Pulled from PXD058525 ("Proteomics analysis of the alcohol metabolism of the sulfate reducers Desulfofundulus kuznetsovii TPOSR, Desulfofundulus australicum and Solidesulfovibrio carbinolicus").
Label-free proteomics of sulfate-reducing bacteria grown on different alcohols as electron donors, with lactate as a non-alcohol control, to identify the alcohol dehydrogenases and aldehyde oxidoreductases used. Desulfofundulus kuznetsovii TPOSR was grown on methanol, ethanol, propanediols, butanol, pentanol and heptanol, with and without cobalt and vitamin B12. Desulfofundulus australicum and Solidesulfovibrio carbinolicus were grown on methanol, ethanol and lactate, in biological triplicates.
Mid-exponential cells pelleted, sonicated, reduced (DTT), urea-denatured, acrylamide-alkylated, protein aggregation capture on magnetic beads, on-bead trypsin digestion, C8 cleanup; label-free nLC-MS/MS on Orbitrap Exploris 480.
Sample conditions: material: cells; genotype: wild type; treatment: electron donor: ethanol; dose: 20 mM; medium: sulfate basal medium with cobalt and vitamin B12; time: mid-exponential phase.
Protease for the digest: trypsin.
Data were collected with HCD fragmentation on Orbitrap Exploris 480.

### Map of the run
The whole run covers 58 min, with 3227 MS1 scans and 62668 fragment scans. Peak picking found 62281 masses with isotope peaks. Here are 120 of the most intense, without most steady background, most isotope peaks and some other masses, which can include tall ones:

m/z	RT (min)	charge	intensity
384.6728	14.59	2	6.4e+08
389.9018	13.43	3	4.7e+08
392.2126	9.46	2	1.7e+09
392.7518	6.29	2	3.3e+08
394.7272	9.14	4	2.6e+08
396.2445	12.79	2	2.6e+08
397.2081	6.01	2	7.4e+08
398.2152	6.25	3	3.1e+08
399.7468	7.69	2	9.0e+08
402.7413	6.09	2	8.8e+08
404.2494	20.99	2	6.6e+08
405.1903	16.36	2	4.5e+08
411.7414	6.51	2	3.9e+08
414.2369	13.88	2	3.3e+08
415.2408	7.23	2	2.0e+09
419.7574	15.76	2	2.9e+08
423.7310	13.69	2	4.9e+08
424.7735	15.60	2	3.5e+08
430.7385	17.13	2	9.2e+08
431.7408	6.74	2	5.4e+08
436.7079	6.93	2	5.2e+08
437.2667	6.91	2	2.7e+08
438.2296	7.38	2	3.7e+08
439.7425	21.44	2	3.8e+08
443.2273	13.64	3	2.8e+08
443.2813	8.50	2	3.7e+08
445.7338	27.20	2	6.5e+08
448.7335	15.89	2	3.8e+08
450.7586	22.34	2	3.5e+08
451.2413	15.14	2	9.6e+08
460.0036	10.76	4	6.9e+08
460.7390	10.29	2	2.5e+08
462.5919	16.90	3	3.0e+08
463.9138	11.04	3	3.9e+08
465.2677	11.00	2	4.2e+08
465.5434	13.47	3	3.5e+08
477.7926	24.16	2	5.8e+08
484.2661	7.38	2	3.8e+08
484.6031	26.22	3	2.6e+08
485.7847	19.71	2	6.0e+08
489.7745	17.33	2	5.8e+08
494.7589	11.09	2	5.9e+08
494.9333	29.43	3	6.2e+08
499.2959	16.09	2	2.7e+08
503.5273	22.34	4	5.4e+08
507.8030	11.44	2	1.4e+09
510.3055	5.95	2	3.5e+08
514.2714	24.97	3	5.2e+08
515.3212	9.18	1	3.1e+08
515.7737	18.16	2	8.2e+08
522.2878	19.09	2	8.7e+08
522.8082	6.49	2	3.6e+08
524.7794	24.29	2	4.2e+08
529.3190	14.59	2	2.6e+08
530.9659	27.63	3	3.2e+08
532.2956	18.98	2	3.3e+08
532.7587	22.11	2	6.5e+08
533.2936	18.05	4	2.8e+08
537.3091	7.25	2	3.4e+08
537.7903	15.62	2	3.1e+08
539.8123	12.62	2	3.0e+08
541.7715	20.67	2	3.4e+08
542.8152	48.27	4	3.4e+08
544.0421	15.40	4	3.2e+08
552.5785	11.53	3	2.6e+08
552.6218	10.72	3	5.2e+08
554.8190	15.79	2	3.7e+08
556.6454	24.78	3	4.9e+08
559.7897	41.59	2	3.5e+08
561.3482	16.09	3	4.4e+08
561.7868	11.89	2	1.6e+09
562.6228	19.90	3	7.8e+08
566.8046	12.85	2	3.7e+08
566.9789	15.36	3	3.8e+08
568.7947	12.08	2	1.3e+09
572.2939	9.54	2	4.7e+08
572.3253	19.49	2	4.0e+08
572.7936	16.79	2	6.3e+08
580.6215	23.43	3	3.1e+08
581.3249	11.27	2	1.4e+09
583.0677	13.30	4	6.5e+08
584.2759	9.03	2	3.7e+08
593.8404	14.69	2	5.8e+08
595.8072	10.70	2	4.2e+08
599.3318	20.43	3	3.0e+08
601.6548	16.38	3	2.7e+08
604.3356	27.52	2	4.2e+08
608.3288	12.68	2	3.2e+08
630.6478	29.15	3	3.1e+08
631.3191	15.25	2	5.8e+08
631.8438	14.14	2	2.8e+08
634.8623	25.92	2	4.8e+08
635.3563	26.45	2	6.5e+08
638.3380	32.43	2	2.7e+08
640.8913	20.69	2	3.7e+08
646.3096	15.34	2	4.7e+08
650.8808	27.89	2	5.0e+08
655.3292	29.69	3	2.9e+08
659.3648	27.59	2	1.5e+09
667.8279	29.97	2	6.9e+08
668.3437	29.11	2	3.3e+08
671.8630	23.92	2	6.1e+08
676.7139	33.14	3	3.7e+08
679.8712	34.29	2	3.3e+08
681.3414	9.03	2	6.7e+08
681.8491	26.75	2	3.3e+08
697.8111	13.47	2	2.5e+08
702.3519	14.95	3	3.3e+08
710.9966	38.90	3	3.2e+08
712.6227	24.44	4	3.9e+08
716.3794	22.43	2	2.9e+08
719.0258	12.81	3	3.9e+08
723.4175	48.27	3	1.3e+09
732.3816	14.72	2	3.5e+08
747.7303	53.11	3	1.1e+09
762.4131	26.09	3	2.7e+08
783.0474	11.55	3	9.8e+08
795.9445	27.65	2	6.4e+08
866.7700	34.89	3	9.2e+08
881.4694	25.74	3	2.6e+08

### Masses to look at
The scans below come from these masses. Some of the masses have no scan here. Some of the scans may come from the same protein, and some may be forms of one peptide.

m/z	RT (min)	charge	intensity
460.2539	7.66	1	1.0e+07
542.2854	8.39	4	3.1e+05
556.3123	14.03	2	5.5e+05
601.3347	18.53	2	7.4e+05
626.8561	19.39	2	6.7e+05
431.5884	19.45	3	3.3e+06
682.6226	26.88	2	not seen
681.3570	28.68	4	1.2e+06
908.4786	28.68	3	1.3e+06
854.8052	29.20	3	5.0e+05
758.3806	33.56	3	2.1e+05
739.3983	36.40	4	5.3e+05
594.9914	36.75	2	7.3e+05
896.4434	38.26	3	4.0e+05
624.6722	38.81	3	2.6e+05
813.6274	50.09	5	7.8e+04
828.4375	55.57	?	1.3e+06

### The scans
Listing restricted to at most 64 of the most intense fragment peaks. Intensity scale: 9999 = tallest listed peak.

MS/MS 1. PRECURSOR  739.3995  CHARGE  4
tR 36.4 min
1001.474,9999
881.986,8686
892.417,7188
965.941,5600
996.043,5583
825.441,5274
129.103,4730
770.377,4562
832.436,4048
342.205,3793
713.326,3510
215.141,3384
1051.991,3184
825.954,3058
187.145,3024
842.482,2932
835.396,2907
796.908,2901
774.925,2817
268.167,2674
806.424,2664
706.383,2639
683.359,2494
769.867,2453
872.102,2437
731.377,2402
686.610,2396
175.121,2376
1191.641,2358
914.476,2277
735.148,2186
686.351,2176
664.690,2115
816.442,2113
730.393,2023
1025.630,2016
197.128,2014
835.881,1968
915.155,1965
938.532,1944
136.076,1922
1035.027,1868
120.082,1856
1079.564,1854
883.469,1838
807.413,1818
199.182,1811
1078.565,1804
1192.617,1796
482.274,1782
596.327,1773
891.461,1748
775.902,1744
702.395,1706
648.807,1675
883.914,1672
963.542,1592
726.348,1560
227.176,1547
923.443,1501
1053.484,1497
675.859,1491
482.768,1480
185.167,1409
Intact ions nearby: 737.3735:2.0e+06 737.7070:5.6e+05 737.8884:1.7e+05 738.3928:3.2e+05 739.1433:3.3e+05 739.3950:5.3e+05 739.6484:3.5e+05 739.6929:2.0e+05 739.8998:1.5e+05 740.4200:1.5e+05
Explained peaks: none
Peptide candidates: unassigned

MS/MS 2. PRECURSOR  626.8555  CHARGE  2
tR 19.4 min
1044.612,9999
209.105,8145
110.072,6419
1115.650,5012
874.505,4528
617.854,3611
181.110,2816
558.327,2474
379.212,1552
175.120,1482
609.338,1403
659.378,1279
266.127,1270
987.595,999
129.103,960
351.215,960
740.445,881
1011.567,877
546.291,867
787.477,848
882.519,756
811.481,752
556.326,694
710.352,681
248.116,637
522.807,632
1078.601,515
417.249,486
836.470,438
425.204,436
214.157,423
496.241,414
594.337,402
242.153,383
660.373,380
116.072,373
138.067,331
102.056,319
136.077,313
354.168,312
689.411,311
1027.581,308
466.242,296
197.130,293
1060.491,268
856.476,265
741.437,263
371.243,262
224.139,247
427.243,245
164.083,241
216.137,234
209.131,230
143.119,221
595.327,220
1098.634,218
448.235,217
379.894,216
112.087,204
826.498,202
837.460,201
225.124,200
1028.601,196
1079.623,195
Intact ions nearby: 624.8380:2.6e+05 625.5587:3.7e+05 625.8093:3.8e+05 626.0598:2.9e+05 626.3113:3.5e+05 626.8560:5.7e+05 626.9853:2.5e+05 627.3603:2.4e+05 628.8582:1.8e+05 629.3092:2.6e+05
Explained peaks:
| m/z | ion |
|---|---|
| 175.120 | y1 |
| 371.243 | y3 |
| 556.326 | y5 |
| 740.445 | y7 |
| 811.481 | y8 |
| 882.519 | y9 |
| 1011.567 | y10 |
| 242.153 | b2 |
| 1078.601 | b11 |
| 224.139 | b2-18 |
| 225.124 | b2-17 |
| 354.168 | b3-17 |
| 425.204 | b4-17 |
| 496.241 | b5-17 |
| 609.338 | b6-17 |
| 214.157 | a2 |
| 617.854 | precursor-18^2+ |
| 102.056 | immonium E |
| 112.087 | immonium R-17 |
Peptide candidates:
1. QLEAALAGQPVR (confidence 99%)

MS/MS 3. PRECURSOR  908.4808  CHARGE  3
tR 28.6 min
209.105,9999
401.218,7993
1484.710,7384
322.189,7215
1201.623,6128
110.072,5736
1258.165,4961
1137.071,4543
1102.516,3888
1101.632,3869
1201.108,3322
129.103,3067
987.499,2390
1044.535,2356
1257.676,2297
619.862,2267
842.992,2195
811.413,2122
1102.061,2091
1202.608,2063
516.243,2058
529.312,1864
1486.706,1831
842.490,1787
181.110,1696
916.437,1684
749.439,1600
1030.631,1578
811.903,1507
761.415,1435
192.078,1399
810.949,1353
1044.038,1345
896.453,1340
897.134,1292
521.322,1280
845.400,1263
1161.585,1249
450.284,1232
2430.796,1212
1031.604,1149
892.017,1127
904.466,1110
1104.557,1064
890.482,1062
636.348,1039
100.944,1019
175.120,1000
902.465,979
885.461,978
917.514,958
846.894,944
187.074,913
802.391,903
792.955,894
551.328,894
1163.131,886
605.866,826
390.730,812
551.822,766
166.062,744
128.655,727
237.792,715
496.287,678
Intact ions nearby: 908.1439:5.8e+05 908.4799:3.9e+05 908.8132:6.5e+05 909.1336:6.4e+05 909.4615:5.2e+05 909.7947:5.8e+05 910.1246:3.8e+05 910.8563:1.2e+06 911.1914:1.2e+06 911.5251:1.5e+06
Explained peaks:
| m/z | ion |
|---|---|
| 175.120 | y1 |
| 401.218 | y3 |
| 516.243 | y4 |
| 845.400 | y7 |
| 916.437 | y8 |
| 1102.516 | y9 |
| 1484.710 | y13 |
| 846.894 | y15^2+ |
| 987.499 | y18^2+ |
| 1044.038 | y19^2+ |
| 1137.071 | y21^2+ |
| 1201.108 | y22^2+ |
| 1257.676 | y23^2+ |
| 209.105 | b2 |
| 322.189 | b3 |
| 450.284 | b4 |
| 521.322 | b5 |
| 636.348 | b6 |
| 749.439 | b7 |
| 1101.632 | b11 |
| 551.328 | b11^2+ |
| 619.862 | b12^2+ |
| 761.415 | b15^2+ |
| 810.949 | b16^2+ |
| 1161.585 | b22^2+ |
| 802.391 | y14-18^2+ |
| 1201.623 | b23-17^2+ |
| 181.110 | a2 |
| 902.465 | precursor-17^3+ |
| 110.072 | immonium H |
| 1044.535 | y19^2+ 13C |
Peptide candidates:
1. AHLKADLPLAAHPDAVWALTDDPER with an M+1 precursor (confidence 99%)

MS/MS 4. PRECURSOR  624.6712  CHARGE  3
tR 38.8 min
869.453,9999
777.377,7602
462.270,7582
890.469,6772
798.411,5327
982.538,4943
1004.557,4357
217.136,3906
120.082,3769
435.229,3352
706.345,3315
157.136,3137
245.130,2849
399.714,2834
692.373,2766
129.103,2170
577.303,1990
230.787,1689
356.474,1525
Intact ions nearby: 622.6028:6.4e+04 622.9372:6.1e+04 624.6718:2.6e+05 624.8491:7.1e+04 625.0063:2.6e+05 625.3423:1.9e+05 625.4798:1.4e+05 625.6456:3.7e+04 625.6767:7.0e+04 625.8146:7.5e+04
Explained peaks:
| m/z | ion |
|---|---|
| 462.270 | y4 |
| 577.303 | y5 |
| 706.345 | y6 |
| 777.377 | y7 |
| 890.469 | y8 |
| 798.411 | b8 |
| 399.714 | b8^2+ |
| 869.453 | b9 |
| 435.229 | b9^2+ |
| 982.538 | b10 |
| 129.103 | y1-18 |
| 217.136 | int(PF-28) |
| 245.130 | int(PF) |
| 120.082 | immonium F |
Peptide candidates:
1. AAGREALEAILAEDPFAK (confidence 90%)

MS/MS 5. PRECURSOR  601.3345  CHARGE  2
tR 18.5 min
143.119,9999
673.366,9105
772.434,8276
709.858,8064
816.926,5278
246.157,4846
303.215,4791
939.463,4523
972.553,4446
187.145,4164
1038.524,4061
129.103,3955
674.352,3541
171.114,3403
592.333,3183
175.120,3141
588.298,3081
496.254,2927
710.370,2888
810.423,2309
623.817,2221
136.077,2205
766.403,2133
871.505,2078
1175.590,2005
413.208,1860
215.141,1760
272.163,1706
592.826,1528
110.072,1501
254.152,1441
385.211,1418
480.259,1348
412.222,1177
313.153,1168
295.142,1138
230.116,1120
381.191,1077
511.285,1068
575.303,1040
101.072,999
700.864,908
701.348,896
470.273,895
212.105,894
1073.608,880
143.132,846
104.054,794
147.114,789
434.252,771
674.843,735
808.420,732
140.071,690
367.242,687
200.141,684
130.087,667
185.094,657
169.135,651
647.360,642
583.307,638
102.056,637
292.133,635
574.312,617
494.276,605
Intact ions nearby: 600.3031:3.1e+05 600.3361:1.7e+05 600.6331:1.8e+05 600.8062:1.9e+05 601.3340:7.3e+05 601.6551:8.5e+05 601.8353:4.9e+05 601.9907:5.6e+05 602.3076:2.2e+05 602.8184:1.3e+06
Explained peaks:
| m/z | ion |
|---|---|
| 175.120 | y1 |
| 246.157 | y2 |
| 673.366 | y7 |
| 772.434 | y8 |
| 871.505 | y9 |
| 972.553 | y10 |
| 1073.608 | y11 |
| 230.116 | b2 |
| 212.105 | b2-18 |
| 313.153 | b3-18 |
| 412.222 | b4-18 |
| 413.208 | b4-17 |
| 583.307 | b6-17 |
| 101.072 | a1 |
| 592.333 | precursor-18^2+ |
| 592.826 | precursor-17^2+ |
Peptide candidates:
1. QTTVVAGALDAR (confidence 99%)
Probable co-eluting peptide: GITIATAHVEYQTDKR, 3+, precursor 601.65. Ions: b2 171.114, b3 272.163, y2 303.215, y7 939.463, y8 1038.524, y9 1175.590

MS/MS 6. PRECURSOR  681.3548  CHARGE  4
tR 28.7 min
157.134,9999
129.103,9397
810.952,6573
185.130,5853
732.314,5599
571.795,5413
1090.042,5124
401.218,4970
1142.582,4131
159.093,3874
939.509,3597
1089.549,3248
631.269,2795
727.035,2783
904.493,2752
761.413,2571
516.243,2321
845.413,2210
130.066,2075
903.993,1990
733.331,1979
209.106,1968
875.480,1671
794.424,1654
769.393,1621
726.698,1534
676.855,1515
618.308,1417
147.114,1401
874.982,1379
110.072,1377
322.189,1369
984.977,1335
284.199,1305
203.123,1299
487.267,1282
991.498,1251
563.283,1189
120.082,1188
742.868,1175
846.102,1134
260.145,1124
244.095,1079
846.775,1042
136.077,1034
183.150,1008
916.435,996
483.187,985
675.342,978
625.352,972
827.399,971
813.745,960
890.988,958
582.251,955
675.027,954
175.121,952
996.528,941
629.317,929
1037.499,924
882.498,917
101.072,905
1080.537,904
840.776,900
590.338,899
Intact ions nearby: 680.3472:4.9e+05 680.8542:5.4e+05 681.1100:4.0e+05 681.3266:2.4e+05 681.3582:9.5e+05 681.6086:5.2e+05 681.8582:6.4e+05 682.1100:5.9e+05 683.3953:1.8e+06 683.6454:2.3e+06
Explained peaks:
| m/z | ion |
|---|---|
| 175.121 | y1 |
| 401.218 | y3 |
| 516.243 | y4 |
| 631.269 | y5 |
| 732.314 | y6 |
| 845.413 | y7 |
| 916.435 | y8 |
| 742.868 | y13^2+ |
| 209.106 | b2 |
| 322.189 | b3 |
| 761.413 | b15^2+ |
| 810.952 | b16^2+ |
| 903.993 | b17^2+ |
| 939.509 | b18^2+ |
| 827.399 | y7-18 |
| 676.855 | precursor-18^4+ |
| 110.072 | immonium H |
| 159.093 | immonium W |
| 904.493 | b17^2+ 13C |
Peptide candidates:
1. AHLKADLPLAAHPDAVWALTDDPER (confidence 90%)

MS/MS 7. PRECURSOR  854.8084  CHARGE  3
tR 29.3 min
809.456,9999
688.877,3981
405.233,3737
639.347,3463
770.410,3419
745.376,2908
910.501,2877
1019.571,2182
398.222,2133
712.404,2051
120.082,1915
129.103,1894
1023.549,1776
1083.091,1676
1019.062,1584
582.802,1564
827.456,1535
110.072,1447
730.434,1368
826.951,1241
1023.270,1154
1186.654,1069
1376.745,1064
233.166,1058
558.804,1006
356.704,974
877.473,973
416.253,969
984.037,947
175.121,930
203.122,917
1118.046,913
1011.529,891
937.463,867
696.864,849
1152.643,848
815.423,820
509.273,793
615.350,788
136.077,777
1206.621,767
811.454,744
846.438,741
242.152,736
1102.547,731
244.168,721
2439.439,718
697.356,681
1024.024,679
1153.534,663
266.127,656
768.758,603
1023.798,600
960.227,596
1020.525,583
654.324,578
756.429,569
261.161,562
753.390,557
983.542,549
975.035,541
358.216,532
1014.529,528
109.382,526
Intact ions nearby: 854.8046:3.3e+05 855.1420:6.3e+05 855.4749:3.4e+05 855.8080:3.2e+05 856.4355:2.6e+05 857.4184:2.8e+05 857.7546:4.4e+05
Explained peaks:
| m/z | ion |
|---|---|
| 175.121 | y1 |
| 615.350 | y5 |
| 712.404 | y6 |
| 356.704 | y6^2+ |
| 809.456 | y7 |
| 405.233 | y7^2+ |
| 910.501 | y8 |
| 1186.654 | y10 |
| 983.542 | y18^2+ |
| 1019.062 | y19^2+ |
| 1083.091 | y20^2+ |
| 261.161 | b2 |
| 398.222 | b3 |
| 582.802 | b11^2+ |
| 639.347 | b12^2+ |
| 1376.745 | b13 |
| 688.877 | b13^2+ |
| 770.410 | b14^2+ |
| 826.951 | b15^2+ |
| 877.473 | b16^2+ |
| 975.035 | y18-17^2+ |
| 1014.529 | b19-17^2+ |
| 233.166 | a2 |
| 266.127 | int(HQ) |
| 110.072 | immonium H |
| 120.082 | immonium F |
| 136.077 | immonium Y |
| 827.456 | b15^2+ 13C |
| 984.037 | y18^2+ 13C |
| 1019.571 | y19^2+ 13C |
Peptide candidates:
1. FLHQAGGRPEALVYLTPPPELTR (confidence 99%)

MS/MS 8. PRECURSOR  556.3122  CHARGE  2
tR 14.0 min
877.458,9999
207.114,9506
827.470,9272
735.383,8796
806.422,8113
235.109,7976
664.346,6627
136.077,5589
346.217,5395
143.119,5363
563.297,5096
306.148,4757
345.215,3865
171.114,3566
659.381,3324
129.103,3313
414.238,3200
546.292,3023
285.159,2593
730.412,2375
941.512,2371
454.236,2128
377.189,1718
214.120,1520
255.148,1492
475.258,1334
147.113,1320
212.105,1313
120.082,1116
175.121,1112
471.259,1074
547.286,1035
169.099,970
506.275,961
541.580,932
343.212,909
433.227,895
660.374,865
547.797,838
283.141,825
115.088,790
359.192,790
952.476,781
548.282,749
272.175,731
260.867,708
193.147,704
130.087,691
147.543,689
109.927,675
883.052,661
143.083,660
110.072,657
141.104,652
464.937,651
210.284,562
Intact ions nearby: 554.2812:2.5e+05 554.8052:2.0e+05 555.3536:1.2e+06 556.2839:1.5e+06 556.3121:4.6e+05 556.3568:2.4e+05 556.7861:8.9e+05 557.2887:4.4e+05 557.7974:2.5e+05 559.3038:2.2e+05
Explained peaks:
| m/z | ion |
|---|---|
| 147.113 | y1 |
| 346.217 | y4 |
| 475.258 | y5 |
| 546.292 | y6 |
| 659.381 | y7 |
| 730.412 | y8 |
| 827.470 | y9 |
| 414.238 | y9^2+ |
| 941.512 | y10 |
| 471.259 | y10^2+ |
| 171.114 | b2 |
| 285.159 | b3 |
| 129.103 | y1-18 |
| 130.087 | y1-17 |
| 877.458 | b10-17 |
| 143.119 | a2 |
| 547.797 | precursor-17^2+ |
| 283.141 | int(NPA) |
Peptide candidates:
1. AVNPALAEAGAK (confidence 99%)
Probable co-eluting peptide: AYAAATGYAPR, 2+, precursor 556.28. Ions: y1 175.121, b2 235.109, y2 272.175, b3 306.148, y3 343.212, y4 506.275, y5 563.297, y6 664.346, y7 735.383, y8 806.422

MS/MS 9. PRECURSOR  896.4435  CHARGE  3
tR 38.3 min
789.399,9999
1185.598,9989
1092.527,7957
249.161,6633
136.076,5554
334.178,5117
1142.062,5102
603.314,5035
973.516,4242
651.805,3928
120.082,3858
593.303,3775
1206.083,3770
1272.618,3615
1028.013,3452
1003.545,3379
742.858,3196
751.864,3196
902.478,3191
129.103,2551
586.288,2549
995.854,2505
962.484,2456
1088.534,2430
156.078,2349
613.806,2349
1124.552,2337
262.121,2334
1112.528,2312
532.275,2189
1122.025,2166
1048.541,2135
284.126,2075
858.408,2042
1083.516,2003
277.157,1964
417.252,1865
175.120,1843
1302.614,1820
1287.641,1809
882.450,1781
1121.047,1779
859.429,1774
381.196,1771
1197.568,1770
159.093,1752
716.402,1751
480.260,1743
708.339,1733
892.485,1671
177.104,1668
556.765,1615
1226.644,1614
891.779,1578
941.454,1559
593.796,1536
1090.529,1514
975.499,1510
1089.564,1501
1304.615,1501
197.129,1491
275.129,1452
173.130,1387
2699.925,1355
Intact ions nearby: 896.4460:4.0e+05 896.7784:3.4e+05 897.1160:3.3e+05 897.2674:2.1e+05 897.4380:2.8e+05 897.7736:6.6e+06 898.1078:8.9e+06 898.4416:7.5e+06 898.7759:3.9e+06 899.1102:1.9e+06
Explained peaks:
| m/z | ion |
|---|---|
| 175.120 | y1 |
| 417.252 | y3 |
| 532.275 | y4 |
| 603.314 | y5 |
| 789.399 | y6 |
| 902.478 | y7 |
| 973.516 | y8 |
| 1088.534 | y9 |
| 1185.598 | y10 |
| 593.303 | y10^2+ |
| 1272.618 | y11 |
| 1206.083 | y21^2+ |
| 277.157 | b2 |
| 334.178 | b3 |
| 586.288 | b10^2+ |
| 1302.614 | b11 |
| 651.805 | b11^2+ |
| 708.339 | b12^2+ |
| 751.864 | b13^2+ |
| 1112.528 | y19-17^2+ |
| 1197.568 | y21-17^2+ |
| 742.858 | b13-18^2+ |
| 249.161 | a2 |
| 275.129 | int(HH) |
| 284.126 | int(PDA) |
| 136.076 | immonium Y |
| 159.093 | immonium W |
Peptide candidates:
1. IYGIYEHHTGMLSPDALWADLER (confidence 99%)

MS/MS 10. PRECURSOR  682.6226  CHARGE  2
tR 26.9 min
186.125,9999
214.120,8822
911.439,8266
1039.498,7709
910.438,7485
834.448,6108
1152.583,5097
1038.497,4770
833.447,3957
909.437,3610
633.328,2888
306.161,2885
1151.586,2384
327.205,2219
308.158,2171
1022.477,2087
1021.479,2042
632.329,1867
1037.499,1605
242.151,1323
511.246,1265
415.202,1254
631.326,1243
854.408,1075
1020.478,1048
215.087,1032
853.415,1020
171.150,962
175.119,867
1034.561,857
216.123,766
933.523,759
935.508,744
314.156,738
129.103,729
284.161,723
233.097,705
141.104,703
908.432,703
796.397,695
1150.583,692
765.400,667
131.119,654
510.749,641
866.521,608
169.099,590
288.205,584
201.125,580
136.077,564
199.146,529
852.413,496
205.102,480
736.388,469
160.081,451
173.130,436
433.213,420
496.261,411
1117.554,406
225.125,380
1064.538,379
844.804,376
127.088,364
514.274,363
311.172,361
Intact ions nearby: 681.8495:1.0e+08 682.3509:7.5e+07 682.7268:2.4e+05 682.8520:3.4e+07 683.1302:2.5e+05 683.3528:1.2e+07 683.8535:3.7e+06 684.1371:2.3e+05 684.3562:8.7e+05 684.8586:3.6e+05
Explained peaks: none
Peptide candidates: no reliable match

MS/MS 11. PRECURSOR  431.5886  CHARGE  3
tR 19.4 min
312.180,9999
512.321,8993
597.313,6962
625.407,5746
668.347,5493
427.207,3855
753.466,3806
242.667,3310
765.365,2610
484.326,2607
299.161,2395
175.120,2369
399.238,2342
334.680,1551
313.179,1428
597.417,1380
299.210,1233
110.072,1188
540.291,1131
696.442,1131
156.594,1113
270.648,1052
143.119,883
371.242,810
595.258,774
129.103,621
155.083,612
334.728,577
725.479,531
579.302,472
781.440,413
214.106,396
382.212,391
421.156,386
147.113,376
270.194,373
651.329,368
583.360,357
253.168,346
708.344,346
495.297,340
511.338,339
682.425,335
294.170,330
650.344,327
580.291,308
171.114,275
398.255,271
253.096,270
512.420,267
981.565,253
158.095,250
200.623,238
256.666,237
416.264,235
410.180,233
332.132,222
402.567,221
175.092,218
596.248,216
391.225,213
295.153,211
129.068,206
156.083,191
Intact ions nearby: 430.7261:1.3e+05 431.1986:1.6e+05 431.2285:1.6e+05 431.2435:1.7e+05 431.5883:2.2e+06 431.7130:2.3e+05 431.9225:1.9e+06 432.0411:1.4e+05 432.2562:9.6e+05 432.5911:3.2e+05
Explained peaks:
| m/z | ion |
|---|---|
| 175.120 | y1 |
| 312.180 | y2 |
| 156.594 | y2^2+ |
| 427.207 | y3 |
| 214.106 | y3^2+ |
| 540.291 | y4 |
| 270.648 | y4^2+ |
| 597.313 | y5 |
| 299.161 | y5^2+ |
| 668.347 | y6 |
| 334.680 | y6^2+ |
| 781.440 | y7 |
| 391.225 | y7^2+ |
| 270.194 | b2 |
| 399.238 | b3 |
| 512.321 | b4 |
| 256.666 | b4^2+ |
| 625.407 | b5 |
| 696.442 | b6 |
| 753.466 | b7 |
| 158.095 | y1-17 |
| 294.170 | y2-18 |
| 295.153 | y2-17 |
| 410.180 | y3-17 |
| 579.302 | y5-18 |
| 580.291 | y5-17 |
| 650.344 | y6-18 |
| 651.329 | y6-17 |
| 253.168 | b2-17 |
| 382.212 | b3-17 |
| 495.297 | b4-17 |
| 371.242 | a3 |
| 484.326 | a4 |
| 129.068 | int(AG) |
| 143.119 | int(GL-28) |
| 171.114 | int(GL) |
| 253.096 | int(DH) |
| 110.072 | immonium H |
Peptide candidates:
1. LREILAGLDHR (confidence 99%)

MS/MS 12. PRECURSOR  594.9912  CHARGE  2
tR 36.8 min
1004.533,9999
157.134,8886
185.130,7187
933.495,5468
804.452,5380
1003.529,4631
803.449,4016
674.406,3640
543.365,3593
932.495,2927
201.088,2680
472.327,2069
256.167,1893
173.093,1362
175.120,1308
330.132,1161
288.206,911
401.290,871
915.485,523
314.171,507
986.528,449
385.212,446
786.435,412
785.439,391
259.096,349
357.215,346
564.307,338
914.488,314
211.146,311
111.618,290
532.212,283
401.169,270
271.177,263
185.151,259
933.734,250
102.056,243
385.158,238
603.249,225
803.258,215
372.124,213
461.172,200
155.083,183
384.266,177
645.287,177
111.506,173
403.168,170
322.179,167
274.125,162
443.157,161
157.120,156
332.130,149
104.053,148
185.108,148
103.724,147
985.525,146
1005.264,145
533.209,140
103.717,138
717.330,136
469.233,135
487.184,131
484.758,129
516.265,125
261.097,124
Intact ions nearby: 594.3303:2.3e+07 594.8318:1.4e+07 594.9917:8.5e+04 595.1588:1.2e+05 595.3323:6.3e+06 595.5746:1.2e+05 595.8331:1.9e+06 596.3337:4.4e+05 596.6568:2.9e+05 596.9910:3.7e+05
Explained peaks: none
Peptide candidates: no peptide assigned
Part of the spectrum fits: ALAEEMAAILR, 2+, precursor 594.33. Ions: y1 175.120, b2 185.130, b3 256.167, y2 288.206, y3 401.290, y4 472.327, y5 543.365, b6 645.287, y6 674.406, y7 803.449, y9 1003.529

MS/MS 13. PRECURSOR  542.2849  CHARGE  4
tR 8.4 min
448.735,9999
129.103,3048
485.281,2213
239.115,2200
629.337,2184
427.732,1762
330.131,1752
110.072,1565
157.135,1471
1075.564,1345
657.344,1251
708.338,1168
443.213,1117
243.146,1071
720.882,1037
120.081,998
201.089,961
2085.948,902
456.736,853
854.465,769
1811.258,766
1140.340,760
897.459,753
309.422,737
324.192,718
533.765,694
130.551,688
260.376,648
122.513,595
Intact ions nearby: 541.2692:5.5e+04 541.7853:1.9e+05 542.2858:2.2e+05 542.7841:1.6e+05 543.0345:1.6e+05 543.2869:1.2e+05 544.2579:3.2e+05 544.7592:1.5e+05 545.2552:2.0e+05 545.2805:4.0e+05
Explained peaks:
| m/z | ion |
|---|---|
| 720.882 | y13^2+ |
| 201.089 | b2 |
| 897.459 | b18^2+ |
| 129.103 | y1-18 |
| 708.338 | b8-18 |
| 110.072 | immonium H |
Peptide candidates:
1. AEPAQTGAAVQQPGHPPRPEK (confidence 60%)
2. anything else (confidence 40%)

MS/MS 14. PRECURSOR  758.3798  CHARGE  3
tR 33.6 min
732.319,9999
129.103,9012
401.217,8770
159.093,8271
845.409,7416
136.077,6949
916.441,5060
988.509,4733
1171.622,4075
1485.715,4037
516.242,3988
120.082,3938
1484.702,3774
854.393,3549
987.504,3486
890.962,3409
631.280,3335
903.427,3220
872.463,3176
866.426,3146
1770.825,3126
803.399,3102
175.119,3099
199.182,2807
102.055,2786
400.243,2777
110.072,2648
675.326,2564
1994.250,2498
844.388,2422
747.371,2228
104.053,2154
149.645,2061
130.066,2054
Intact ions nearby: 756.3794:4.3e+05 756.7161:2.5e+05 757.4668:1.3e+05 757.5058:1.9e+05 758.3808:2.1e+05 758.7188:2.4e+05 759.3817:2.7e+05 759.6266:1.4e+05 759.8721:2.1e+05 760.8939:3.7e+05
Against scan 6, the neutral mass is about 449.27 Da lighter. Recurring here: that scan's y1, y3, y4, y5, y6, y7 and y8.
Explained peaks:
| m/z | ion |
|---|---|
| 175.119 | y1 |
| 401.217 | y3 |
| 516.242 | y4 |
| 631.280 | y5 |
| 732.319 | y6 |
| 845.409 | y7 |
| 916.441 | y8 |
| 1484.702 | y13 |
| 987.504 | y18^2+ |
| 1171.622 | b12 |
| 102.055 | immonium E |
| 110.072 | immonium H |
| 159.093 | immonium W |
| 1485.715 | y13 13C |
Peptide candidates:
1. ADLPLAAHPDAVWALTDDPER (confidence 99%)

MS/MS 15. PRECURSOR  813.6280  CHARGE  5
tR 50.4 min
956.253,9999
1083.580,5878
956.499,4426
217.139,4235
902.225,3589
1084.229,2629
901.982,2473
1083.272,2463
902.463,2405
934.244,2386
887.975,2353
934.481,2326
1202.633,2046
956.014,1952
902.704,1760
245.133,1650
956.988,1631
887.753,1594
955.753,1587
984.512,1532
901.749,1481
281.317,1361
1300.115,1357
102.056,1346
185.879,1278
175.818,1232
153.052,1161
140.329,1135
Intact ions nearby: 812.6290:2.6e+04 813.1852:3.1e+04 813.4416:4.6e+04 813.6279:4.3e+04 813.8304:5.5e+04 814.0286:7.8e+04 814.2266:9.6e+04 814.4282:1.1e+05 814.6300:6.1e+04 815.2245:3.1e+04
Explained peaks: none
Peptide candidates: unassigned

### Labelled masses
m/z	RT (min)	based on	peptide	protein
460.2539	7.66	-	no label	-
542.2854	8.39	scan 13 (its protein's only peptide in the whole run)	AEPAQTGAAVQQPGHPPRPEK (uncertain)	infB, if the peptide is right (rests on one peptide)
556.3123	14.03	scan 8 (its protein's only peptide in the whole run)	AVNPALAEAGAK	Lauroyl acyltransferase (A0A4P6HSS1) (rests on one peptide)
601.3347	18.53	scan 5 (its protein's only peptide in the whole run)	QTTVVAGALDAR	Acylneuraminate cytidylyltransferase (A0A4P6HR43) (rests on one peptide)
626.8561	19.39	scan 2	QLEAALAGQPVR	6-carboxy-5,6,7,8-tetrahydropterin synthase (A0A4P6HSG6)
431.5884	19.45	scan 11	LREILAGLDHR	6-carboxy-5,6,7,8-tetrahydropterin synthase (A0A4P6HSG6)
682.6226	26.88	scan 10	no label	-
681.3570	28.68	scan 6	AHLKADLPLAAHPDAVWALTDDPER	Pyruvate formate lyase-activating protein (A0A4P6HNS1)
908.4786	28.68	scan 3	AHLKADLPLAAHPDAVWALTDDPER with an M+1 precursor	Pyruvate formate lyase-activating protein (A0A4P6HNS1)
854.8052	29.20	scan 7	FLHQAGGRPEALVYLTPPPELTR	Pyruvate formate lyase-activating protein (A0A4P6HNS1)
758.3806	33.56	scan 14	ADLPLAAHPDAVWALTDDPER	Pyruvate formate lyase-activating protein (A0A4P6HNS1)
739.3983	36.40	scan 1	no label	-
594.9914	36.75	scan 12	no label	-
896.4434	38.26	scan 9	IYGIYEHHTGMLSPDALWADLER	Pyruvate formate lyase-activating protein (A0A4P6HNS1)
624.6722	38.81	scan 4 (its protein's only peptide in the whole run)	AAGREALEAILAEDPFAK	YCII-related domain-containing protein (A0A4P6I1Z1) (rests on one peptide)
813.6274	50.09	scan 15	no label	-
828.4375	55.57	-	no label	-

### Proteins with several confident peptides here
- Scans 2 and 11: 2 peptides of 6-carboxy-5,6,7,8-tetrahydropterin synthase (C3Y92_14235, A0A4P6HSG6, Solidesulfovibrio carbinolicus). These scans cover residues 65-75 and 100-111 of its 130 residues.
- Scans 3, 6, 7, 9 and 14: 4 peptides of Pyruvate formate lyase-activating protein (C3Y92_14165, A0A4P6HNS1, Solidesulfovibrio carbinolicus). These scans cover residues 73-97, 168-190 and 249-271 of its 349 residues.